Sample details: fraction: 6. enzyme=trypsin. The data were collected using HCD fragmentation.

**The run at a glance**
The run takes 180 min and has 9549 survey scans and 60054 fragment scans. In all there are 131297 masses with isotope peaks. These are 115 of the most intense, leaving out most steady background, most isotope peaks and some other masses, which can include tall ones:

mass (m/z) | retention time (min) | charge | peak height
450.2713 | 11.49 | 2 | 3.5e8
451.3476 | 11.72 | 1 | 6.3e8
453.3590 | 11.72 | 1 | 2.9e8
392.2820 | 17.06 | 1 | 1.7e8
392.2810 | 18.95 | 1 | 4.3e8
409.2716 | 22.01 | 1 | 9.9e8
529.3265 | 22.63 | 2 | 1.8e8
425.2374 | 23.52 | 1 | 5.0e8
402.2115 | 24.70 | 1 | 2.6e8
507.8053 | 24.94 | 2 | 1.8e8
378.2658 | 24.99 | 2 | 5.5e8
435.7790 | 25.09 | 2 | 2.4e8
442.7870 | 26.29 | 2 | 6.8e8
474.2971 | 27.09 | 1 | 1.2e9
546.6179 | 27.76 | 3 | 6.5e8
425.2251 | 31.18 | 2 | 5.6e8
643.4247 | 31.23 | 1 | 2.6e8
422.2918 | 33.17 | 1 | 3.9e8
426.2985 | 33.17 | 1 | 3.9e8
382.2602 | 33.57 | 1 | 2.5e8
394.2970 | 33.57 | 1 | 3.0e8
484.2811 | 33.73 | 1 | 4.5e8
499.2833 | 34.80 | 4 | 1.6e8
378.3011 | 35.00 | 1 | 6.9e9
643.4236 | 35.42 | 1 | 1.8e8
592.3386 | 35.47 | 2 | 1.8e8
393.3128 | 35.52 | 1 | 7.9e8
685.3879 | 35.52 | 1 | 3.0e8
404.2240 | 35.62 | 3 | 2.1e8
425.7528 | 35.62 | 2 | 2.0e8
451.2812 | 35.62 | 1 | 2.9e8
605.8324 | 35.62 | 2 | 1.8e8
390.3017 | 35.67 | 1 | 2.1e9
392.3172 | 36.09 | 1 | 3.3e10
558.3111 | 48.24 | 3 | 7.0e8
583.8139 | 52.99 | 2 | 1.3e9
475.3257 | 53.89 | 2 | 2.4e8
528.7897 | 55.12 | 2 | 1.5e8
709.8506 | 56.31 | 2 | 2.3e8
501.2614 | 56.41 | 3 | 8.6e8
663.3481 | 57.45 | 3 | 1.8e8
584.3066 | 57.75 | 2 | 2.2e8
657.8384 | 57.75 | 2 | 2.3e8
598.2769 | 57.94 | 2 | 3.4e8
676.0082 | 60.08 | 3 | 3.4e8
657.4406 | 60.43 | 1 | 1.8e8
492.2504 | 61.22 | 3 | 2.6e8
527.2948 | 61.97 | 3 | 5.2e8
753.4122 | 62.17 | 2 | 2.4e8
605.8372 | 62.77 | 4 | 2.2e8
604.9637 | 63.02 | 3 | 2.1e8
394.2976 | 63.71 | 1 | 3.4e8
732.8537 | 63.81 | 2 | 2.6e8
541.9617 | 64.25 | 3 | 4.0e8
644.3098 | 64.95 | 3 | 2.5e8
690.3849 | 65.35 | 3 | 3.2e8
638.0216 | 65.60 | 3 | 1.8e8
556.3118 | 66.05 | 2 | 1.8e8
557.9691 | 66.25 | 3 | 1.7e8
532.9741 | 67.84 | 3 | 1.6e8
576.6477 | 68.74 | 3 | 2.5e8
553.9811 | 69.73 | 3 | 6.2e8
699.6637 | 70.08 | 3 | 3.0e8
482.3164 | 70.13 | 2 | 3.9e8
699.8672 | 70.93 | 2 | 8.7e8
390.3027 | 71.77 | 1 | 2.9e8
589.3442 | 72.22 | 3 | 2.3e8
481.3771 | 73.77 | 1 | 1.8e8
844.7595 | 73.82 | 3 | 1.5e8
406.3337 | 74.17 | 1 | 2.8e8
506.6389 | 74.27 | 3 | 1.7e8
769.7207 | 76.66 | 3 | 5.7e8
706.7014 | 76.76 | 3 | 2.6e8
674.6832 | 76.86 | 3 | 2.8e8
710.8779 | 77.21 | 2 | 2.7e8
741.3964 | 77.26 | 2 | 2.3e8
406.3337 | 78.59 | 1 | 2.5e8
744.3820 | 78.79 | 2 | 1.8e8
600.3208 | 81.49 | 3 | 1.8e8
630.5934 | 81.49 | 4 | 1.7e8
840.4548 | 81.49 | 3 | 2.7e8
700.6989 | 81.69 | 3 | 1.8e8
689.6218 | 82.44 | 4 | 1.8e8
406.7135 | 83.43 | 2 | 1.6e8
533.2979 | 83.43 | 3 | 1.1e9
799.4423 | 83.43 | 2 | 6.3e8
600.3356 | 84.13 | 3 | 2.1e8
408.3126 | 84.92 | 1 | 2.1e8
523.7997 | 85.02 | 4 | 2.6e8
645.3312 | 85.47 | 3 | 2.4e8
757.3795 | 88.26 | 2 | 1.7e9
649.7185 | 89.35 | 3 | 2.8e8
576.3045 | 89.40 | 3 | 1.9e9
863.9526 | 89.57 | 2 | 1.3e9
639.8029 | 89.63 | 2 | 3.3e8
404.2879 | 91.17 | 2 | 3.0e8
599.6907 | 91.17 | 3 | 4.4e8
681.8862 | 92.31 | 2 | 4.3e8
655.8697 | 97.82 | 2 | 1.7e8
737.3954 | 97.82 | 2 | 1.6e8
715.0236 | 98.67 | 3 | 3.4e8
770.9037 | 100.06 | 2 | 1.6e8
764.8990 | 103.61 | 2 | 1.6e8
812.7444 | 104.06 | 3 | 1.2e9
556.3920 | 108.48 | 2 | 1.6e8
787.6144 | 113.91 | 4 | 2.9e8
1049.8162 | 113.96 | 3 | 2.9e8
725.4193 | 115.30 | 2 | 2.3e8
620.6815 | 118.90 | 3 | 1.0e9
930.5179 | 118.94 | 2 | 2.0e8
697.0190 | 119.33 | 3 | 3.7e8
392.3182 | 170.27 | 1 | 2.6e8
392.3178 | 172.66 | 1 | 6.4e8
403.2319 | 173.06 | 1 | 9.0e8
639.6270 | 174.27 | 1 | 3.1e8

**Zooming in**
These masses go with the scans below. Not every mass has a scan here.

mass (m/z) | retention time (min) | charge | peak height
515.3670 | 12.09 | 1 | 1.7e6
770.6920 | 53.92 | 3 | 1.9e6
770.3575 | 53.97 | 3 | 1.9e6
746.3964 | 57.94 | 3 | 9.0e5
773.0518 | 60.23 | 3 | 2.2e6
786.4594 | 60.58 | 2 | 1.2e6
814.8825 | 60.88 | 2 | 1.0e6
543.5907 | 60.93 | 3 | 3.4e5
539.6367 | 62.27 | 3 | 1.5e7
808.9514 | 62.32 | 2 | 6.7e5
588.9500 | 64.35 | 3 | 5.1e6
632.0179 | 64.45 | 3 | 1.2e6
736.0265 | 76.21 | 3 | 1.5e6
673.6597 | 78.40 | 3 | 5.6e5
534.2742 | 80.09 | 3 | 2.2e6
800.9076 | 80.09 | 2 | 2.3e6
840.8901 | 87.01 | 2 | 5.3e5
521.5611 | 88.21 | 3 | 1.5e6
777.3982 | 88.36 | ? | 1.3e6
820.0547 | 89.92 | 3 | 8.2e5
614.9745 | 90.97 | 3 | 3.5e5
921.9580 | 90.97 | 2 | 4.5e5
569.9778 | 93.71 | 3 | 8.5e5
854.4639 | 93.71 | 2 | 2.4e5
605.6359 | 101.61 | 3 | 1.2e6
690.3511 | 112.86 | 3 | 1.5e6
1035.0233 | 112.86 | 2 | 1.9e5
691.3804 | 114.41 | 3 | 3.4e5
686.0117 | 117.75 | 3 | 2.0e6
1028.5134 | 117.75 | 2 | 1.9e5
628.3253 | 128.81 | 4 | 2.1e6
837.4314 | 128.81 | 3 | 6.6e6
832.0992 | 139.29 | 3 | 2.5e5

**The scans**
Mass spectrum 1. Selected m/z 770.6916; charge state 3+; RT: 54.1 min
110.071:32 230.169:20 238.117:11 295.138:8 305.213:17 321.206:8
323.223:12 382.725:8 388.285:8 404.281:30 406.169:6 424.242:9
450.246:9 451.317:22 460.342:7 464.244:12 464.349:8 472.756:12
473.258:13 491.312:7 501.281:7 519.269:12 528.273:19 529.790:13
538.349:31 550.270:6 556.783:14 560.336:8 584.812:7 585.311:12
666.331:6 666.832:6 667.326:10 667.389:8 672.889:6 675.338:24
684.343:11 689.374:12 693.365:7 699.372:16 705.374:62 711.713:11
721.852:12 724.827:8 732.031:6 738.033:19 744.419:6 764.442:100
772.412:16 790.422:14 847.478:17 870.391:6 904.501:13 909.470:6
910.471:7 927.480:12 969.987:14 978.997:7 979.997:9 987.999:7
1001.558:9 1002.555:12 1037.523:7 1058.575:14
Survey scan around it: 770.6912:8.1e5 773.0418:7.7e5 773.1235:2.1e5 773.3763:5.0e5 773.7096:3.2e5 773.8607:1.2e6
Candidates: {"[+304.2071]-VSS[+79.9663]ETHQGPGT[+79.9663]PESK[+304.2071] as its M+1 isotope": "probable, 95%"}
Fragment assignments:
mz,ion
110.071,Imm-H
305.213,cleaved tag
382.725,y(4)++
404.281,b(1)
424.242,y(5)-H3PO4++
451.317,y(1)
464.244,b(6)-H3PO4++
491.312,b(2)
501.281,y(7)-H3PO4++
528.273,b(7)-H3PO4++
529.790,y(8)-H3PO4++
538.349,y(2)
550.270,y(7)++
556.783,b(8)-H3PO4++
560.336,b(3)-H3PO4
667.389,y(3)
689.374,b(4)-H3PO4
764.442,y(4)
790.422,b(5)-H3PO4
847.478,y(5)-H3PO4
870.391,b(5)-H2O
904.501,y(6)-H3PO4
927.480,b(6)-H3PO4
1001.558,y(7)-H3PO4
1002.555,y(7)-H3PO4 13C
1058.575,y(8)-H3PO4

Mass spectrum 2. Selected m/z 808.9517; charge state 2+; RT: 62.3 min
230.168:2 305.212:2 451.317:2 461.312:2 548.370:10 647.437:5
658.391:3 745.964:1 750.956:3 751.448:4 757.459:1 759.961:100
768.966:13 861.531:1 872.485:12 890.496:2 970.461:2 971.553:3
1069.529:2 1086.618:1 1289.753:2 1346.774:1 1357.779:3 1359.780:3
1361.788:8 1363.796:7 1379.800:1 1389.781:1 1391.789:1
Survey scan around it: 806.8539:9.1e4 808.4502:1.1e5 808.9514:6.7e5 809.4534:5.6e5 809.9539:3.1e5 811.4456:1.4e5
Candidates: {"[+304.2071]-RAGS[+79.9663]VDVPK[+304.2071]": "confident, 99%"}
Fragment assignments:
mz,ion
305.212,cleaved tag
451.317,y(1)
461.312,b(1)
548.370,y(2)
647.437,y(3)
658.391,b(4)-H3PO4
757.459,b(5)-H3PO4
759.961,parent-H3PO4++
861.531,y(5)
872.485,b(6)-H3PO4
970.461,b(6)
971.553,b(7)-H3PO4
1069.529,b(7)

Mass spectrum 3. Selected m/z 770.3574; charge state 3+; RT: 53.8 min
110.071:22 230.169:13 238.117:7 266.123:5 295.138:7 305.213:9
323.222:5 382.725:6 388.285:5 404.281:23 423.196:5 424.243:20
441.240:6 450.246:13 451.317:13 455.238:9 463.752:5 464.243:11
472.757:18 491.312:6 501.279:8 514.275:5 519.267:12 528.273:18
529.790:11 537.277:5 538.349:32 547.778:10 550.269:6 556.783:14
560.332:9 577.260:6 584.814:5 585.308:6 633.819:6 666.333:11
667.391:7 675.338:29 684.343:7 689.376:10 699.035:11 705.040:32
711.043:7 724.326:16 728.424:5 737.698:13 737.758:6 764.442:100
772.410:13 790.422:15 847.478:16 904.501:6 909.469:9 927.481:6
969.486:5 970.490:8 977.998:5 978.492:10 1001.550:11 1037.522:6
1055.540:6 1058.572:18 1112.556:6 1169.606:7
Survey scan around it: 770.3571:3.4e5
Candidates: {"[+304.2071]-VSS[+79.9663]ETHQGPGT[+79.9663]PESK[+304.2071]": "likely, 70%", "[+304.2071]-VSSET[+79.9663]HQGPGT[+79.9663]PESK[+304.2071]": "unlikely, 25%"}
These differ only in where the modification sits.
Fragment assignments, taking the likeliest candidate:
mz,ion
110.071,Imm-H
266.123,int(HQ)
305.213,cleaved tag
382.725,y(4)++
404.281,b(1)
424.243,y(5)-H3PO4++
451.317,y(1)
464.243,b(6)-H3PO4++
491.312,b(2)
501.279,y(7)-H3PO4++
528.273,b(7)-H3PO4++
529.790,y(8)-H3PO4++
538.349,y(2)
550.269,y(7)++
556.783,b(8)-H3PO4++
560.332,b(3)-H3PO4
577.260,b(7)++
633.819,b(10)-H3PO4++
667.391,y(3)
689.376,b(4)-H3PO4
724.326,b(11)-H3PO4++
737.698,parent-H3PO4+++
764.442,y(4)
790.422,b(5)-H3PO4
847.478,y(5)-H3PO4
904.501,y(6)-H3PO4
927.481,b(6)-H3PO4
1001.550,y(7)-H3PO4
1055.540,b(7)-H3PO4
1058.572,y(8)-H3PO4
1112.556,b(8)-H3PO4

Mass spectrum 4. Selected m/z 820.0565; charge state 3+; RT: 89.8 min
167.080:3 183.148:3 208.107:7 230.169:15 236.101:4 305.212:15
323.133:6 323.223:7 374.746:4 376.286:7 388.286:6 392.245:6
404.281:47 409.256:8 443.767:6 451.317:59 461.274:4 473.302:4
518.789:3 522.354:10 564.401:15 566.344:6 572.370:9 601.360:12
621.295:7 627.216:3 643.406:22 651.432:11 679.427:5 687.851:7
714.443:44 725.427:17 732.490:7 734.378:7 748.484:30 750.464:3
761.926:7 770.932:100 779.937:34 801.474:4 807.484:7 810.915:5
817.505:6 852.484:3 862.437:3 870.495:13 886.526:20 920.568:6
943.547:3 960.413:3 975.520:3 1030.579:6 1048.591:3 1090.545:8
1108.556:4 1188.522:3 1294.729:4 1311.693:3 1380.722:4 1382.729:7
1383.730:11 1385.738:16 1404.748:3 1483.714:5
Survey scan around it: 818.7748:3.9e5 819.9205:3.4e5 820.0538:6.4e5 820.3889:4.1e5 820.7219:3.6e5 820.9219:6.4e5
Candidates: {"[+304.2071]-VPAAASS[+79.9663]PSC[+57.0215]SGSS[+79.9663]PSLK[+304.2071]": "probable, 90%"}
Fragment assignments:
mz,ion
305.212,cleaved tag
374.746,y(4)++
376.286,a(1)
404.281,b(1)
409.256,y(5)-H3PO4++
451.317,y(1)
564.401,y(2)
572.370,b(3)
643.406,b(4)
651.432,y(3)
714.443,b(5)
748.484,y(4)
801.474,b(6)
817.505,y(5)-H3PO4
870.495,b(7)-H3PO4
1048.591,y(8)-H3PO4

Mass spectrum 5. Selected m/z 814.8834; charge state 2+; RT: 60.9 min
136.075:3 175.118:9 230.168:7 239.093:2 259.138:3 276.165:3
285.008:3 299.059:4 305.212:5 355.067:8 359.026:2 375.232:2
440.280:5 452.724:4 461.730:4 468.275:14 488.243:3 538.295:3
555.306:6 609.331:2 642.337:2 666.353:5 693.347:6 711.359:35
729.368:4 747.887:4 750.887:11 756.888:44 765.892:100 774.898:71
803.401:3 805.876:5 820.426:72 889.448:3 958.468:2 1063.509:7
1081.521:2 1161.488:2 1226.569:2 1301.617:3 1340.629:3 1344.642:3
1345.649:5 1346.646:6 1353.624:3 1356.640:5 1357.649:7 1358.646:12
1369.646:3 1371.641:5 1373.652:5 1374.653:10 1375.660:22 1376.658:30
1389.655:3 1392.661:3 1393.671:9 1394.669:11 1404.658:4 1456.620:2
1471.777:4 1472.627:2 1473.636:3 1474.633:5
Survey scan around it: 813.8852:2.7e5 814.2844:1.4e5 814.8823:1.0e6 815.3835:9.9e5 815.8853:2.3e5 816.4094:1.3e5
Candidates: {"[+304.2071]-YSSS[+79.9663]PGGAYVTR": "confident, 99%"}
Fragment assignments:
mz,ion
136.075,Imm-Y
175.118,y(1)
259.138,y(2)-NH3
276.165,y(2)
305.212,cleaved tag
375.232,y(3)
440.280,a(1)
468.275,b(1)
538.295,y(4)
555.306,b(2)
609.331,y(5)
642.337,b(3)
666.353,y(6)
711.359,b(4)-H3PO4
765.892,parent-H3PO4++
803.401,y(8)-NH3
805.876,parent-H2O++
820.426,y(8)
889.448,y(9)-H3PO4
1063.509,y(11)-H3PO4
1161.488,y(11)

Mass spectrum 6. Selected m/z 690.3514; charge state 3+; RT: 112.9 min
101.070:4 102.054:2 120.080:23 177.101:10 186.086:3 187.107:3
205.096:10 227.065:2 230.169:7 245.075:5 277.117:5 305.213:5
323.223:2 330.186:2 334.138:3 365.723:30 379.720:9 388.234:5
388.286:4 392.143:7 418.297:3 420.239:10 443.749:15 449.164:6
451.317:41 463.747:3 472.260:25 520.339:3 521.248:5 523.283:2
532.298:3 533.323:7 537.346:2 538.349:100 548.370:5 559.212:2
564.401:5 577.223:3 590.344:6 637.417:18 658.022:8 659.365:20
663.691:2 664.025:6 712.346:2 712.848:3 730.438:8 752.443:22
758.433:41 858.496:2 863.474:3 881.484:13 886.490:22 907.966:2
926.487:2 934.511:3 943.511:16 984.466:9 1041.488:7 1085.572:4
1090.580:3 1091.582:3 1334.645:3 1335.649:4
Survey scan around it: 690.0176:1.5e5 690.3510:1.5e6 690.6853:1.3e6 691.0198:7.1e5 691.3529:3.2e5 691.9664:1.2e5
Candidates: {"[+304.2071]-DLGS[+79.9663]VQGFEDVSK[+304.2071]": "confident, 99%"}
Fragment assignments:
mz,ion
101.070,Imm-Q
102.054,Imm-E
120.080,Imm-F
177.101,int(GF-CO)
186.086,int(QG)
187.107,int(VS)
205.096,int(GF)
227.065,int(ED-H2O)
245.075,int(ED)
277.117,int(FE)
305.213,cleaved tag
334.138,int(GFE)
392.143,int(FED)
420.239,b(1)
449.164,int(GFED)
451.317,y(1)
520.339,y(2)-H2O
533.323,b(2)
538.349,y(2)
590.344,b(3)
637.417,y(3)
659.365,b(4)-H3PO4
752.443,y(4)
758.433,b(5)-H3PO4
863.474,y(5)-H2O
881.484,y(5)
886.490,b(6)-H3PO4
943.511,b(7)-H3PO4
984.466,b(6)
1041.488,b(7)
1085.572,y(7)
1090.580,b(8)-H3PO4
1091.582,b(8)-H3PO4 13C
1334.645,b(10)-H3PO4
1335.649,b(10)-H3PO4 13C

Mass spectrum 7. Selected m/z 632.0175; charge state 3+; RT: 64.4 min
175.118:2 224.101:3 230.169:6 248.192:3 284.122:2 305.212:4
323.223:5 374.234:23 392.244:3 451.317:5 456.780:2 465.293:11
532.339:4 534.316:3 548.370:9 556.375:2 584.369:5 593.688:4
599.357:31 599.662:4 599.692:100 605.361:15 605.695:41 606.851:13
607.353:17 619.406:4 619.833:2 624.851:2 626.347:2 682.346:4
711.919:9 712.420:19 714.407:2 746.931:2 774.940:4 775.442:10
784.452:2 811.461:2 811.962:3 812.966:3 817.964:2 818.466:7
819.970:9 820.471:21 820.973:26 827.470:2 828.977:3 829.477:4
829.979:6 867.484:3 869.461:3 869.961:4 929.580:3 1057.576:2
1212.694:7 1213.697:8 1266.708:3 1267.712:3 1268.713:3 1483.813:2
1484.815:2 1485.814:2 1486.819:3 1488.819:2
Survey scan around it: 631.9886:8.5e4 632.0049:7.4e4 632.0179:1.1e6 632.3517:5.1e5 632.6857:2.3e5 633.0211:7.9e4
Candidates: {"[+304.2071]-S[+79.9663]PLPGEPQRPK[+304.2071]": "confident, 98%"}
Fragment assignments:
mz,ion
284.122,int(PGE)
305.212,cleaved tag
451.317,y(1)
456.780,y(5)-NH3++
465.293,y(5)++
548.370,y(2)
584.369,b(3)-H3PO4
599.357,parent-H3PO4+++
606.851,y(8)++
607.353,y(8)++ 13C
624.851,b(9)-H3PO4++
682.346,b(3)
711.919,y(10)++
867.484,b(6)-H3PO4
929.580,y(5)
1212.694,y(8)
1213.697,y(8) 13C

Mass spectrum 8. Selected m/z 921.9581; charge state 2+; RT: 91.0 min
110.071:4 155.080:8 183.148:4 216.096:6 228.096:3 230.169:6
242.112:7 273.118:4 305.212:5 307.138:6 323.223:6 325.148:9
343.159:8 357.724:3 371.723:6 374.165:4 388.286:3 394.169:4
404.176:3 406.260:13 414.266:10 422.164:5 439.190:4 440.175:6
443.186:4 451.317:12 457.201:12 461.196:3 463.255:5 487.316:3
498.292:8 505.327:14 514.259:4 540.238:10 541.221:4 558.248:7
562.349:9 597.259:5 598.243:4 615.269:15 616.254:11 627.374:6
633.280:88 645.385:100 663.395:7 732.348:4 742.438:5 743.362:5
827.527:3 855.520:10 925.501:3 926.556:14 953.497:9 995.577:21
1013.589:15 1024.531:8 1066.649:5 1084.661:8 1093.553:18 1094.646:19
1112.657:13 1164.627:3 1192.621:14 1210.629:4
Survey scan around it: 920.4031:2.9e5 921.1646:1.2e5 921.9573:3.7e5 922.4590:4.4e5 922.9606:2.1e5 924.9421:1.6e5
Candidates: {"[+304.2071]-TVGT[+79.9663]PIASVPGSTNTG": "confident, 99%"}
Fragment assignments:
mz,ion
155.080,int(PG)
216.096,int(TN)
242.112,int(PGS)
273.118,y(3)-H2O
305.212,cleaved tag
343.159,int(PGST)
374.165,y(4)-H2O
404.176,int(STNT)
406.260,b(1)
457.201,int(PGSTN)
461.196,y(5)-H2O
487.316,b(2)-H2O
505.327,b(2)
558.248,int(PGSTNT)
562.349,b(3)
615.269,y(7)-H2O
616.254,y(7)-NH3
633.280,y(7)
645.385,b(4)-H3PO4
732.348,y(8)
742.438,b(5)-H3PO4
743.362,b(4)
855.520,b(6)-H3PO4
925.501,a(6)
926.556,b(7)-H3PO4
953.497,b(6)
1013.589,b(8)-H3PO4
1024.531,b(7)
1093.553,b(8)-H2O
1112.657,b(9)-H3PO4
1192.621,b(9)-H2O
1210.629,b(9)

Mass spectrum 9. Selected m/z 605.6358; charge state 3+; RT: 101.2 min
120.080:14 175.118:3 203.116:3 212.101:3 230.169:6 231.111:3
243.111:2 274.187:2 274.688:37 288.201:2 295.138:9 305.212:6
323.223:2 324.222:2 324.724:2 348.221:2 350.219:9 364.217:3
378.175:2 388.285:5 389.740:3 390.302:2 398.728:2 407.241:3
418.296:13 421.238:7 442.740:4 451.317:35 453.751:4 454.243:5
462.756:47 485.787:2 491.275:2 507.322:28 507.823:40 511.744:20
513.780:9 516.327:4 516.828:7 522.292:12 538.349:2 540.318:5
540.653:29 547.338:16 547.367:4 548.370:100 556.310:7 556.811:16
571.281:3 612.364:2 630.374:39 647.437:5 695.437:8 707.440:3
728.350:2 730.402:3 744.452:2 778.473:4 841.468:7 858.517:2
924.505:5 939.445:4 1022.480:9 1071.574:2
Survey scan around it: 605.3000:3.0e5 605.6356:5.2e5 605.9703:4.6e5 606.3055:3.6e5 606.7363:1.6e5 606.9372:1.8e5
Candidates: {"[+304.2071]-LET[+79.9663]PNT[+79.9663]FPK[+304.2071]": "confident, 99%"}
Fragment assignments:
mz,ion
120.080,Imm-F
212.101,int(PN)
274.688,y(2)++
305.212,cleaved tag
348.221,y(3)++
389.740,y(4)-H3PO4++
390.302,a(1)
418.296,b(1)
451.317,y(1)
547.338,b(2)
548.370,y(2)
630.374,b(3)-H3PO4
695.437,y(3)
728.350,b(3)
778.473,y(4)-H3PO4
841.468,b(5)-H3PO4
939.445,b(5)
1022.480,b(6)-H3PO4

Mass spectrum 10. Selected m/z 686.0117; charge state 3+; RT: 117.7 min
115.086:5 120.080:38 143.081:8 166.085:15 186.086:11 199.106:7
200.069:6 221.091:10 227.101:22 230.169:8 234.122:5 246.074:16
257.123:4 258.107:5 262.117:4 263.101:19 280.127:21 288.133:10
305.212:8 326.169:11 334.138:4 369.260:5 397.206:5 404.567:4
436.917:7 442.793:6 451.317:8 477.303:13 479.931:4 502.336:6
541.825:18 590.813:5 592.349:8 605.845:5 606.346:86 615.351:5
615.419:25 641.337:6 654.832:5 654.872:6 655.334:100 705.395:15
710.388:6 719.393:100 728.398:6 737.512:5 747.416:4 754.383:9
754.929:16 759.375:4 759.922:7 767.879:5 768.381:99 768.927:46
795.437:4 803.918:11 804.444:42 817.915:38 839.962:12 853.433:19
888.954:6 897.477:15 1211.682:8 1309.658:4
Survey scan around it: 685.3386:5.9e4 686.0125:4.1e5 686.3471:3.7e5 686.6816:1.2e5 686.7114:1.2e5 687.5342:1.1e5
Candidates: {"[+304.2071]-K[+304.2071]FS[+79.9663]EEPEVAANF": "confident, 99%"}
Fragment assignments:
mz,ion
115.086,int(AA-CO)
120.080,Imm-F
143.081,int(AA)
166.085,y(1)
186.086,int(AN)
199.106,int(EP-CO)
227.101,int(EP)
257.123,int(AAN)
262.117,y(2)-H2O
263.101,y(2)-NH3
280.127,y(2)
305.212,cleaved tag
326.169,int(PEV)
334.138,y(3)-NH3
369.260,b(1)++
397.206,int(PEVA)
442.793,b(2)++
477.303,b(3)-H3PO4++
541.825,b(4)-H3PO4++
590.813,b(4)++
606.346,b(5)-H3PO4++
654.872,b(6)-H3PO4++
655.334,b(5)++
719.393,b(7)-H3PO4++
737.512,b(1)
759.375,b(7)-H2O++
768.381,b(7)++
768.927,b(8)-H3PO4++
804.444,b(9)-H3PO4++
817.915,b(8)++
839.962,b(10)-H3PO4++
853.433,b(9)++
888.954,b(10)++
1211.682,b(5)-H3PO4
1309.658,b(5)

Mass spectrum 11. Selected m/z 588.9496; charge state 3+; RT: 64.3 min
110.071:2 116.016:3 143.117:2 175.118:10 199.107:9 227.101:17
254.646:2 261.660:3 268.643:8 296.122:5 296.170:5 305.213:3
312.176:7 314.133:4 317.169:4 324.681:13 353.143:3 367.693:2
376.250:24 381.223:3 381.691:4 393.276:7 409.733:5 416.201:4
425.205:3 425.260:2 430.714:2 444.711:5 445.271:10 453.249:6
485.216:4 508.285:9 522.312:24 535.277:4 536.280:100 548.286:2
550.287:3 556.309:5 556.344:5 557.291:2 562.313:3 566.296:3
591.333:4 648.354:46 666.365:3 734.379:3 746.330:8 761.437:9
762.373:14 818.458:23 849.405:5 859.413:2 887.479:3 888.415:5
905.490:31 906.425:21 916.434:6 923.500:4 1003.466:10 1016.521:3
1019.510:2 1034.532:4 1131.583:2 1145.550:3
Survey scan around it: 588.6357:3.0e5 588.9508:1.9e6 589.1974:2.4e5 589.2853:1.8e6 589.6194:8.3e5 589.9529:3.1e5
Candidates: {"[+304.2071]-AC[+57.0215]PESGLGS[+79.9663]PLHR": "confident, 99%"}
Fragment assignments:
mz,ion
110.071,Imm-H
175.118,y(1)
199.107,int(PE-CO)
227.101,int(PE)
261.660,y(4)++
296.122,int(PES-H2O)
296.170,y(5)-H3PO4++
305.213,cleaved tag
312.176,y(2)
314.133,int(PES)
324.681,y(6)-H3PO4++
376.250,b(1)
381.223,y(7)-H3PO4++
409.733,y(8)-H3PO4++
425.260,y(3)
453.249,y(9)-H3PO4++
508.285,a(2)
522.312,y(4)
536.280,b(2)
566.296,y(11)-H3PO4++
591.333,y(5)-H3PO4
648.354,y(6)-H3PO4
734.379,a(4)
746.330,y(6)
761.437,y(7)-H3PO4
762.373,b(4)
818.458,y(8)-H3PO4
849.405,b(5)
859.413,y(7)
888.415,b(6)-H2O
905.490,y(9)-H3PO4
906.425,b(6)
916.434,y(8)
1003.466,y(9)
1019.510,b(7)
1034.532,y(10)-H3PO4
1131.583,y(11)-H3PO4
1145.550,b(9)-H3PO4

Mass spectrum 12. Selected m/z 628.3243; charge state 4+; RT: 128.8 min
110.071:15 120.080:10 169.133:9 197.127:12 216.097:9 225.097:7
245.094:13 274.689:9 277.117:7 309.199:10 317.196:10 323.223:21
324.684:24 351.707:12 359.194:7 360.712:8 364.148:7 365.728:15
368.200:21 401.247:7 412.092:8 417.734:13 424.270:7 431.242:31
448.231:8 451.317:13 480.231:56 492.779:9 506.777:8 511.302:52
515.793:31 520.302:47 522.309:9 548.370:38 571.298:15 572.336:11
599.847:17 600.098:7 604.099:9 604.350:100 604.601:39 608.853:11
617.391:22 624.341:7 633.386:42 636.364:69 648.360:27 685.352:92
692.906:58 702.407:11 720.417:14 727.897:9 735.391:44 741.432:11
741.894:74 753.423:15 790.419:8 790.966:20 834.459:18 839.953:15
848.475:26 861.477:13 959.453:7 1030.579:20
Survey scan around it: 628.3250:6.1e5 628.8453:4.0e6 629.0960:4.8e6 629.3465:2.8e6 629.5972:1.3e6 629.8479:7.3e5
Candidates: {"[+304.2071]-GSALSQLSFEVGAPM[+15.9949]S[+79.9663]PK[+304.2071]": "probable, 90%"}
Fragment assignments:
mz,ion
120.080,Imm-F
274.689,y(2)++
309.199,y(3)-H3PO4++
364.148,int(SFE)
412.092,int(PM[+15.9949]S[+79.9663])
431.242,y(5)-H3PO4++
448.231,y(5)-CH4SO++
451.317,y(1)
480.231,y(5)++
520.302,b(3)
548.370,y(2)
617.391,y(3)-H3PO4
633.386,b(4)
702.407,b(5)-H2O
720.417,b(5)
848.475,b(6)
861.477,y(5)-H3PO4
959.453,y(5)
1030.579,b(8)-H2O

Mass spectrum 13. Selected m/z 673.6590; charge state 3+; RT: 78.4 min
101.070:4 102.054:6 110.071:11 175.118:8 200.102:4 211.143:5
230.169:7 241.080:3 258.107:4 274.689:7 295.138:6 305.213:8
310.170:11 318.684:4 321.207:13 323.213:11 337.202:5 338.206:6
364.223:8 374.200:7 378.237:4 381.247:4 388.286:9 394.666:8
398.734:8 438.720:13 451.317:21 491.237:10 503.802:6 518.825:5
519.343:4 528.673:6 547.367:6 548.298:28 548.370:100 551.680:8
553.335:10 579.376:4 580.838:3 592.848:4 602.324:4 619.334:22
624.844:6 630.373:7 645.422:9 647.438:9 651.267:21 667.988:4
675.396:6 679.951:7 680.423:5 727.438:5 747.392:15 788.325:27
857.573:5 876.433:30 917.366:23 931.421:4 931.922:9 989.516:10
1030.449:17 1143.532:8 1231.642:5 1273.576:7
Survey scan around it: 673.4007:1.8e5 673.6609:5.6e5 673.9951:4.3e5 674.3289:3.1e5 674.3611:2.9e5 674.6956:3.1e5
Candidates: {"[+304.2071]-GGEAQELLEHC[+57.0215]GVC[+57.0215]R": "confident, 99%"}
Fragment assignments:
mz,ion
101.070,Imm-Q
102.054,Imm-E
110.071,Imm-H
175.118,y(1)
258.107,int(GEA)
305.213,cleaved tag
394.666,y(6)++
491.237,y(4)
548.298,b(3)
619.334,b(4)
651.267,y(5)
667.988,parent-NH3+++
747.392,b(5)
788.325,y(6)
876.433,b(6)
917.366,y(7)
989.516,b(7)
1030.449,y(8)
1143.532,y(9)
1231.642,b(9)

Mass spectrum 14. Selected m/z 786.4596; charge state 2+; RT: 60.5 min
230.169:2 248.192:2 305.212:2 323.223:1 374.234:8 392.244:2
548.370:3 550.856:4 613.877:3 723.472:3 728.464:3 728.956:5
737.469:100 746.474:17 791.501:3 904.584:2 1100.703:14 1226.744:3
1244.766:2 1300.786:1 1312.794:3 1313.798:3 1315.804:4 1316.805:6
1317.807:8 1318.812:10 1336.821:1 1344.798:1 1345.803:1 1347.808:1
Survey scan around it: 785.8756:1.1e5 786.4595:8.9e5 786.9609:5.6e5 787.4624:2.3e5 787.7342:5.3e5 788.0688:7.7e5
Candidates: {"[+304.2071]-S[+79.9663]PVISRPK[+304.2071]": "likely, 70%"}
Fragment assignments:
mz,ion
305.212,cleaved tag
548.370,y(2)
550.856,y(7)++
737.469,parent-H3PO4++
791.501,y(4)
904.584,y(5)
1100.703,y(7)

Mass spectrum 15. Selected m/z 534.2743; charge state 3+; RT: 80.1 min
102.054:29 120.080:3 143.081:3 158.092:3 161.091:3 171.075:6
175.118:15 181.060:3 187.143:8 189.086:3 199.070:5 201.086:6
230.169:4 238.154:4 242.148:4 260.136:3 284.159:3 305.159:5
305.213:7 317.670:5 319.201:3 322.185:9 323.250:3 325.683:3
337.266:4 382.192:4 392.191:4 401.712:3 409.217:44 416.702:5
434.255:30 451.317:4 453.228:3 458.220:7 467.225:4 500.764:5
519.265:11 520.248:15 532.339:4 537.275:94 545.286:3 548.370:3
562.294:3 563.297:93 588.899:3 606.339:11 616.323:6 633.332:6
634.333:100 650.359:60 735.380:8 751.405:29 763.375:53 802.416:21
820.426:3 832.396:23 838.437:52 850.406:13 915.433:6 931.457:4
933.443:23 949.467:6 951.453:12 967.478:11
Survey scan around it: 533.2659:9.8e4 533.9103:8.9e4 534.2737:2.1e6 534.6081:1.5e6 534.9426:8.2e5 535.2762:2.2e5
Candidates: {"[+304.2071]-EEAESTLQSFR": "confident, 99%"}
Fragment assignments:
mz,ion
102.054,Imm-E
120.080,Imm-F
158.092,y(1)-NH3
161.091,int(ST-CO)
171.075,int(ST-H2O)
175.118,y(1)
189.086,int(ST)
201.086,int(EA)
242.148,int(LQ)
260.136,y(4)-H2O++
305.159,y(2)-NH3
305.213,cleaved tag
322.185,y(2)
325.683,y(5)++
392.191,y(3)-NH3
409.217,y(3)
434.255,b(1)
519.265,y(4)-H2O
520.248,y(4)-NH3
537.275,y(4)
545.286,b(2)-H2O
563.297,b(2)
606.339,a(3)
616.323,b(3)-H2O
633.332,y(5)-NH3
634.333,b(3)
650.359,y(5)
735.380,a(4)
751.405,y(6)
763.375,b(4)
820.426,y(7)-H2O
832.396,b(5)-H2O
838.437,y(7)
850.406,b(5)
933.443,b(6)-H2O
949.467,y(8)-H2O
951.453,b(6)
967.478,y(8)

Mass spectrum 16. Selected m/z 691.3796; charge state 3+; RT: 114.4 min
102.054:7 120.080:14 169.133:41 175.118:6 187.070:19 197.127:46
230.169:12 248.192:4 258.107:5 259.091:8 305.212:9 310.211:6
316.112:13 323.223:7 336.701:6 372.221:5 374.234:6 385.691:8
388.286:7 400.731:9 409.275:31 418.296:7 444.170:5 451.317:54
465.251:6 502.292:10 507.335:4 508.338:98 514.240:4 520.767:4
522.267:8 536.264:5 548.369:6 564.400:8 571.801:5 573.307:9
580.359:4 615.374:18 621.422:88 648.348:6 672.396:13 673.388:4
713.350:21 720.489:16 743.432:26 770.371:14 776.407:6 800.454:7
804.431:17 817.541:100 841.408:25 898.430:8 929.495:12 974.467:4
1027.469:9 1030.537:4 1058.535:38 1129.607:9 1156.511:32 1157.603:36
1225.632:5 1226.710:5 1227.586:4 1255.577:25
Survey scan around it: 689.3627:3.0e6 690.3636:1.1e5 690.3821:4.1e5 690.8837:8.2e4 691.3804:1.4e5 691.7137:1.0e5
Candidates: {"[+304.2071]-S[+79.9663]QLGAGEEVPVIGK[+304.2071]": "confident, 99%"}
Fragment assignments:
mz,ion
102.054,Imm-E
169.133,int(VP-CO)
187.070,int(GE)
197.127,int(VP)
258.107,int(AGE)
259.091,int(EE)
305.212,cleaved tag
310.211,int(PVI)
316.112,int(GEE)
409.275,y(5)++
451.317,y(1)
502.292,b(2)-H3PO4
508.338,y(2)
615.374,b(3)-H3PO4
621.422,y(3)
672.396,b(4)-H3PO4
713.350,b(3)
720.489,y(4)
743.432,b(5)-H3PO4
770.371,b(4)
800.454,b(6)-H3PO4
817.541,y(5)
841.408,b(5)
898.430,b(6)
929.495,b(7)-H3PO4
1027.469,b(7)
1058.535,b(8)-H3PO4
1156.511,b(8)
1157.603,b(9)-H3PO4
1227.586,a(9)
1255.577,b(9)

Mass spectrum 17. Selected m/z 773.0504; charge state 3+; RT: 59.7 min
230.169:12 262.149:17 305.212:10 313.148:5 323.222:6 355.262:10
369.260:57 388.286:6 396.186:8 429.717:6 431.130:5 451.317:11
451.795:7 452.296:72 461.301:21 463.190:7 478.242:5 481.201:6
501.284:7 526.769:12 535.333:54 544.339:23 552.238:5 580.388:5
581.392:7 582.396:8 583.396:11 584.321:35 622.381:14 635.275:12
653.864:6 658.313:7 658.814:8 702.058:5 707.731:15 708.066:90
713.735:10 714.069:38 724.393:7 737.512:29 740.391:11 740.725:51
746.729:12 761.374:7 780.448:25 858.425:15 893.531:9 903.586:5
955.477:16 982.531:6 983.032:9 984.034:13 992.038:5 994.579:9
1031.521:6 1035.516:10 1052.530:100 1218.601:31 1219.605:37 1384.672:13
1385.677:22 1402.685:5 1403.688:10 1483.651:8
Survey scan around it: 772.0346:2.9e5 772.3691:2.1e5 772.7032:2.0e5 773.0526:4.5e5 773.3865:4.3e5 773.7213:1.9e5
Candidates: {"[+304.2071]-K[+304.2071]PS[+79.9663]PS[+79.9663]PPPPTATESR": "confident, 99%"}
Fragment assignments:
mz,ion
262.149,y(2)
305.212,cleaved tag
369.260,b(1)++
429.717,y(8)++
452.296,b(3)-H3PO4++
478.242,y(9)++
501.284,b(3)++
526.769,y(10)++
584.321,b(5)-H3PO4++
737.512,b(1)
740.391,parent-H3PO4+++
761.374,y(7)
858.425,y(8)
903.586,b(3)-H3PO4
955.477,y(9)
1052.530,y(10)
1218.601,y(12)-H3PO4
1219.605,y(12)-H3PO4 13C

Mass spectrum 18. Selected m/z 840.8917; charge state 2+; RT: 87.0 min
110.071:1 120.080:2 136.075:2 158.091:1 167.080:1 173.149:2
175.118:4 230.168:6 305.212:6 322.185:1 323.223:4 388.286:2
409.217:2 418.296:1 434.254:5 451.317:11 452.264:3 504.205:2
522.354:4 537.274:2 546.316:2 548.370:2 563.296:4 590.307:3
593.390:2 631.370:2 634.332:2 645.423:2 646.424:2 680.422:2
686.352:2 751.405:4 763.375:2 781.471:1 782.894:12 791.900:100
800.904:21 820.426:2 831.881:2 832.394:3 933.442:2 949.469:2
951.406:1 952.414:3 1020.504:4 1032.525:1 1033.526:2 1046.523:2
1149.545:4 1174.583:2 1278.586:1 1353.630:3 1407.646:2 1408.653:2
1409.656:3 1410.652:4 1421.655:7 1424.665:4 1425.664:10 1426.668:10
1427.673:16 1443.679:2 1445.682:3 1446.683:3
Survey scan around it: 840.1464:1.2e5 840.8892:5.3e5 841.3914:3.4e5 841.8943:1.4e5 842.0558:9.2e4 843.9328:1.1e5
Relative to scan 15, this peptide measures about 79.97 Da heavier. Shared peaks include that scan's b(2), b(3), b(4), y(1), y(2), y(3), y(4) and y(6).
Candidates: {"[+304.2071]-EEAES[+79.9663]TLQSFR": "confident, 98%"}
Fragment assignments:
mz,ion
120.080,Imm-F
158.091,y(1)-NH3
175.118,y(1)
305.212,cleaved tag
322.185,y(2)
409.217,y(3)
434.254,b(1)
537.274,y(4)
563.296,b(2)
634.332,b(3)
751.405,y(6)
763.375,b(4)
791.900,parent-H3PO4++
820.426,y(7)-H3PO4
831.881,parent-H2O++
832.394,b(5)-H3PO4
933.442,b(6)-H3PO4
949.469,y(8)-H3PO4
1020.504,y(9)-H3PO4
1046.523,b(7)-H3PO4
1149.545,y(10)-H3PO4
1174.583,b(8)-H3PO4

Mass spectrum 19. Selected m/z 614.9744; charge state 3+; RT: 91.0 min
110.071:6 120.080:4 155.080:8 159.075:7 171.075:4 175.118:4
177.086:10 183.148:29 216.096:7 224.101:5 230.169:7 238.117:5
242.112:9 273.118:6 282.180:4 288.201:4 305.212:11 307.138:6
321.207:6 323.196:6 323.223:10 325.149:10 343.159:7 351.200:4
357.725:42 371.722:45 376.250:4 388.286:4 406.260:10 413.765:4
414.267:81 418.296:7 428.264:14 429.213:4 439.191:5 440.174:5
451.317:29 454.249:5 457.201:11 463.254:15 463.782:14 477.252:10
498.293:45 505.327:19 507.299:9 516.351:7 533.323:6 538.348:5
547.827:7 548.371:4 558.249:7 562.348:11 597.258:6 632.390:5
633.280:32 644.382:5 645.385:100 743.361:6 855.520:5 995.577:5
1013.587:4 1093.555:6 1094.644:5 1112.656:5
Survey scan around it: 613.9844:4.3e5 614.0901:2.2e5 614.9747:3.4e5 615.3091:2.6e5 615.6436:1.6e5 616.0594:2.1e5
Same neutral mass as scan 8, in a different charge state and at about the same time. Recurring here: scan 8's b(1), b(2), b(3), b(4) and y(7).
Candidates: {"[+304.2071]-TVGT[+79.9663]PIASVPGSTNTG": "confident, 99%"}
Fragment assignments:
mz,ion
159.075,y(2)-H2O
177.086,y(2)
224.101,int(PGS-H2O)
242.112,int(PGS)
273.118,y(3)-H2O
282.180,int(PIA)
305.212,cleaved tag
343.159,int(PGST)
406.260,b(1)
457.201,int(PGSTN)
505.327,b(2)
558.249,int(PGSTNT)
562.348,b(3)
633.280,y(7)
645.385,b(4)-H3PO4
743.361,b(4)
855.520,b(6)-H3PO4
1013.587,b(8)-H3PO4
1093.555,b(8)-H2O
1112.656,b(9)-H3PO4

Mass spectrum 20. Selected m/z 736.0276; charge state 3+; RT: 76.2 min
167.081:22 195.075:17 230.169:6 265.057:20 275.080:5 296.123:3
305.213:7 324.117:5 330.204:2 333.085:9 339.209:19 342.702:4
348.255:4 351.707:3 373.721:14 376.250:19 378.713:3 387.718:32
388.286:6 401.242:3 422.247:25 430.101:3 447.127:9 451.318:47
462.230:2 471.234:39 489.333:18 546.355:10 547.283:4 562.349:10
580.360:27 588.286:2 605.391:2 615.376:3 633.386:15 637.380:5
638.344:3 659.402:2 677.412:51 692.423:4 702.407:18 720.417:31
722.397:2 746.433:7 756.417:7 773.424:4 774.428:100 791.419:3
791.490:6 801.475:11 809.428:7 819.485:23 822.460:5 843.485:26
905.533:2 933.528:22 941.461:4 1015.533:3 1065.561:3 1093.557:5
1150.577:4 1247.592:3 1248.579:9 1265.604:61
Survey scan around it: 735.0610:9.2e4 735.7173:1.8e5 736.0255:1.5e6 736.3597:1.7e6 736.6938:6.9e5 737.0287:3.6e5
Candidates: {"[+304.2071]-ALGSSVNC[+57.0215]GDPS[+79.9663]PEK[+304.2071]": "confident, 99%"}
Fragment assignments:
mz,ion
265.057,int(PS[+79.9663])
275.080,int(NC[+57.0215])
305.213,cleaved tag
330.204,y(3)-H2O++
333.085,int(C[+57.0215]GD)
339.209,y(3)++
348.255,a(1)
373.721,y(4)-H3PO4++
376.250,b(1)
422.247,y(5)-H3PO4++
447.127,int(NC[+57.0215]GD)
451.318,y(1)
462.230,y(5)-H2O++
471.234,y(5)++
489.333,b(2)
546.355,b(3)
562.349,y(2)-H2O
580.360,y(2)
588.286,y(8)-H3PO4++
605.391,a(4)
615.376,b(4)-H2O
633.386,b(4)
659.402,y(3)-H2O
677.412,y(3)
692.423,a(5)
702.407,b(5)-H2O
720.417,b(5)
746.433,y(4)-H3PO4
791.490,a(6)
801.475,b(6)-H2O
819.485,b(6)
843.485,y(5)-H3PO4
905.533,a(7)
933.528,b(7)
941.461,y(5)
1015.533,y(7)-H3PO4
1065.561,a(8)
1093.557,b(8)
1150.577,b(9)
1247.592,b(10)-H2O
1248.579,b(10)-NH3
1265.604,b(10)

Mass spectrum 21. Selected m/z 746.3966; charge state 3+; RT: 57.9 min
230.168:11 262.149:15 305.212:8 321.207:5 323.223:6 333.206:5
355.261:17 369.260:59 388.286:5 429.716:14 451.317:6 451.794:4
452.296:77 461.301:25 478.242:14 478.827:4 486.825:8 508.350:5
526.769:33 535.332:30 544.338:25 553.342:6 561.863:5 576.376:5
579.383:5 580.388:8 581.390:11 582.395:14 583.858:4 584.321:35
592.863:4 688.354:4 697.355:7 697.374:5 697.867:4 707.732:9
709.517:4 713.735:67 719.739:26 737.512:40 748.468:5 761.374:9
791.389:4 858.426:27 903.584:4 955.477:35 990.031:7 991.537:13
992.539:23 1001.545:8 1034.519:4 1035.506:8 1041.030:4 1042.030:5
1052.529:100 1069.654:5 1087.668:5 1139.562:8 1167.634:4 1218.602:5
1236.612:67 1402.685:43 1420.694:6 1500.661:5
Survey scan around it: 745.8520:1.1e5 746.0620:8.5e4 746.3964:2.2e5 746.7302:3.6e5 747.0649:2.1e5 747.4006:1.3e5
Relative to scan 17, this peptide measures about 79.96 Da lighter. The peaks in common include scan 17's y(2), y(7), y(8), y(8)++, y(9), y(9)++, y(10) and y(10)++.
Candidates: {"[+304.2071]-K[+304.2071]PS[+79.9663]PSPPPPTATESR": "confident, 99%"}
Fragment assignments:
mz,ion
262.149,y(2)
305.212,cleaved tag
369.260,b(1)++
429.716,y(8)++
452.296,b(3)-H3PO4++
478.242,y(9)++
526.769,y(10)++
544.338,b(5)-H3PO4++
584.321,b(5)-H2O++
592.863,b(6)-H3PO4++
709.517,a(1)
713.735,parent-H3PO4+++
737.512,b(1)
761.374,y(7)
858.426,y(8)
903.584,b(3)-H3PO4
955.477,y(9)
1034.519,y(10)-H2O
1035.506,y(10)-NH3
1052.529,y(10)
1087.668,b(5)-H3PO4
1139.562,y(11)
1167.634,b(5)-H2O
1218.602,y(12)-H2O
1236.612,y(12)
1402.685,y(14)-H3PO4
1500.661,y(14)

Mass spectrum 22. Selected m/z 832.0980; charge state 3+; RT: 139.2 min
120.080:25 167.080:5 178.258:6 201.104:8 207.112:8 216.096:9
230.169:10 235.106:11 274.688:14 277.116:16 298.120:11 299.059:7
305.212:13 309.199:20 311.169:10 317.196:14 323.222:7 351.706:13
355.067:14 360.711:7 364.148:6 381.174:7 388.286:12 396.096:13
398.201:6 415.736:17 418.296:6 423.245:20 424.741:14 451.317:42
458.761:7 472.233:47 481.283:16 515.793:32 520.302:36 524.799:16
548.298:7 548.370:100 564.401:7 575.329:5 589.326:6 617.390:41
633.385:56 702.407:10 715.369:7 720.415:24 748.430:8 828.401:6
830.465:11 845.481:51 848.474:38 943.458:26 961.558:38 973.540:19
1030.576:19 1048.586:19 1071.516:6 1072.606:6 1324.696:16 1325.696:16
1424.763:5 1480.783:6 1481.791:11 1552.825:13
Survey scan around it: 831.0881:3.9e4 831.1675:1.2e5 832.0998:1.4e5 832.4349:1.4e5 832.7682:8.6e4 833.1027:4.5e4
Compared with scan 12, this peptide measures about 16.00 Da lighter. Shared peaks include scan 12's b(3), b(4), b(5), b(6), y(1), y(2) and y(2)++. Moved by the same mass, divided by the ion's charge: that scan's y(5) to 943.458, y(5)++ to 472.233.
Candidates: {"[+304.2071]-GSALSQLSFEVGAPMS[+79.9663]PK[+304.2071]": "confident, 99%"}
Fragment assignments:
mz,ion
120.080,Imm-F
207.112,int(SF-CO)
216.096,int(SQ)
235.106,int(SF)
274.688,y(2)++
277.116,int(FE)
305.212,cleaved tag
309.199,y(3)-H3PO4++
364.148,int(SFE)
396.096,int(PMS[+79.9663])
423.245,y(5)-H3PO4++
451.317,y(1)
458.761,y(6)-H3PO4++
472.233,y(5)++
520.302,b(3)
548.370,y(2)
617.390,y(3)-H3PO4
633.385,b(4)
702.407,b(5)-H2O
715.369,y(3)
720.415,b(5)
748.430,y(4)-H3PO4
828.401,y(4)-H2O
830.465,b(6)-H2O
845.481,y(5)-H3PO4
848.474,b(6)
943.458,y(5)
961.558,b(7)
973.540,y(7)-H3PO4
1030.576,b(8)-H2O
1048.586,b(8)
1071.516,y(7)
1072.606,y(8)-H3PO4
1324.696,b(10)
1325.696,b(10) 13C
1480.783,b(12)

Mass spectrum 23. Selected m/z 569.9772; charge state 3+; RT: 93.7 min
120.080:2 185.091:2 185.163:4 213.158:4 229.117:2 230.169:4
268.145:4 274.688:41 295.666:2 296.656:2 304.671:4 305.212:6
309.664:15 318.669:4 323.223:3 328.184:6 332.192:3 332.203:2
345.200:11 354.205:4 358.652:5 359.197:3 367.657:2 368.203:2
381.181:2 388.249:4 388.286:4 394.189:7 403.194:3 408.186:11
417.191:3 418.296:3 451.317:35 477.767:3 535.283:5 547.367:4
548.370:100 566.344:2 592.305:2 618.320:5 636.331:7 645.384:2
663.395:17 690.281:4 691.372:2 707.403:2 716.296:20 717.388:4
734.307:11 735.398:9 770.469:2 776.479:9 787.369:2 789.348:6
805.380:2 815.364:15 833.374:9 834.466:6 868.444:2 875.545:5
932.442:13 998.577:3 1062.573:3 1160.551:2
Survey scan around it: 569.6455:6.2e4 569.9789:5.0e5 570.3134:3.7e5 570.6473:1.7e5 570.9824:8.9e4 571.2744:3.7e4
Candidates: {"[+304.2071]-T[+79.9663]M[+15.9949]TVVLDPK[+304.2071]": "confident, 99%"}
Fragment assignments:
mz,ion
185.163,int(VL-CO)
213.158,int(VL)
229.117,int(LD)
274.688,y(2)++
305.212,cleaved tag
328.184,int(VLD)
332.203,y(3)++
451.317,y(1)
535.283,b(2)-H3PO4
548.370,y(2)
636.331,b(3)-H3PO4
645.384,y(3)-H2O
663.395,y(3)
716.296,b(3)-H2O
734.307,b(3)
735.398,b(4)-H3PO4
776.479,y(4)
805.380,a(4)
815.364,b(4)-H2O
833.374,b(4)
834.466,b(5)-H3PO4
868.444,b(5)-CH4SO
875.545,y(5)
932.442,b(5)
1062.573,b(7)-H3PO4
1160.551,b(7)

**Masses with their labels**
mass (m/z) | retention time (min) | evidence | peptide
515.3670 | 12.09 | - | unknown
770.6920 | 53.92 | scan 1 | [+304.2071]-VSS[+79.9663]ETHQGPGT[+79.9663]PESK[+304.2071] as its M+1 isotope
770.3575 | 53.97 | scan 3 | [+304.2071]-VSS[+79.9663]ETHQGPGT[+79.9663]PESK[+304.2071] (site uncertain)
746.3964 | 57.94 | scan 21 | [+304.2071]-K[+304.2071]PS[+79.9663]PSPPPPTATESR
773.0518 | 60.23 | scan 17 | [+304.2071]-K[+304.2071]PS[+79.9663]PS[+79.9663]PPPPTATESR
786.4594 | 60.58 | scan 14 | [+304.2071]-S[+79.9663]PVISRPK[+304.2071] (uncertain)
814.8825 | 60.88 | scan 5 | [+304.2071]-YSSS[+79.9663]PGGAYVTR
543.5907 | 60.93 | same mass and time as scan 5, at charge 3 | [+304.2071]-YSSS[+79.9663]PGGAYVTR
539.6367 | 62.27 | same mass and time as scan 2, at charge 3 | [+304.2071]-RAGS[+79.9663]VDVPK[+304.2071]
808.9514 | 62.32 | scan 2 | [+304.2071]-RAGS[+79.9663]VDVPK[+304.2071]
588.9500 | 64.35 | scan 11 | [+304.2071]-AC[+57.0215]PESGLGS[+79.9663]PLHR
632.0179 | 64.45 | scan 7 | [+304.2071]-S[+79.9663]PLPGEPQRPK[+304.2071]
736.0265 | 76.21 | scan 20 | [+304.2071]-ALGSSVNC[+57.0215]GDPS[+79.9663]PEK[+304.2071]
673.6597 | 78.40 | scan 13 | [+304.2071]-GGEAQELLEHC[+57.0215]GVC[+57.0215]R
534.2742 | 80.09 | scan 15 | [+304.2071]-EEAESTLQSFR
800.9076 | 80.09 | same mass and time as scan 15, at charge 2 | [+304.2071]-EEAESTLQSFR
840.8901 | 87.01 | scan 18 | [+304.2071]-EEAES[+79.9663]TLQSFR
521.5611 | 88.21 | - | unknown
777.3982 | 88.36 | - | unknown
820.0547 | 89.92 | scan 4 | [+304.2071]-VPAAASS[+79.9663]PSC[+57.0215]SGSS[+79.9663]PSLK[+304.2071]
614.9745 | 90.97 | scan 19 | [+304.2071]-TVGT[+79.9663]PIASVPGSTNTG
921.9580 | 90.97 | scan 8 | [+304.2071]-TVGT[+79.9663]PIASVPGSTNTG
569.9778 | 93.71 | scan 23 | [+304.2071]-T[+79.9663]M[+15.9949]TVVLDPK[+304.2071]
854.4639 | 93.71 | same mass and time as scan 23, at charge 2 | [+304.2071]-T[+79.9663]M[+15.9949]TVVLDPK[+304.2071]
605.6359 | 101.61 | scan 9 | [+304.2071]-LET[+79.9663]PNT[+79.9663]FPK[+304.2071]
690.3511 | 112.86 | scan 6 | [+304.2071]-DLGS[+79.9663]VQGFEDVSK[+304.2071]
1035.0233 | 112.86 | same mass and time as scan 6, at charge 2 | [+304.2071]-DLGS[+79.9663]VQGFEDVSK[+304.2071]
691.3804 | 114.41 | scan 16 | [+304.2071]-S[+79.9663]QLGAGEEVPVIGK[+304.2071]
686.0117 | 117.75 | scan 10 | [+304.2071]-K[+304.2071]FS[+79.9663]EEPEVAANF
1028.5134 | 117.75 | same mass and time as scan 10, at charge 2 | [+304.2071]-K[+304.2071]FS[+79.9663]EEPEVAANF
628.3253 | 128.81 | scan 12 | [+304.2071]-GSALSQLSFEVGAPM[+15.9949]S[+79.9663]PK[+304.2071]
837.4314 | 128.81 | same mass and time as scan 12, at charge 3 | [+304.2071]-GSALSQLSFEVGAPM[+15.9949]S[+79.9663]PK[+304.2071]
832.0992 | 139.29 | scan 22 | [+304.2071]-GSALSQLSFEVGAPMS[+79.9663]PK[+304.2071]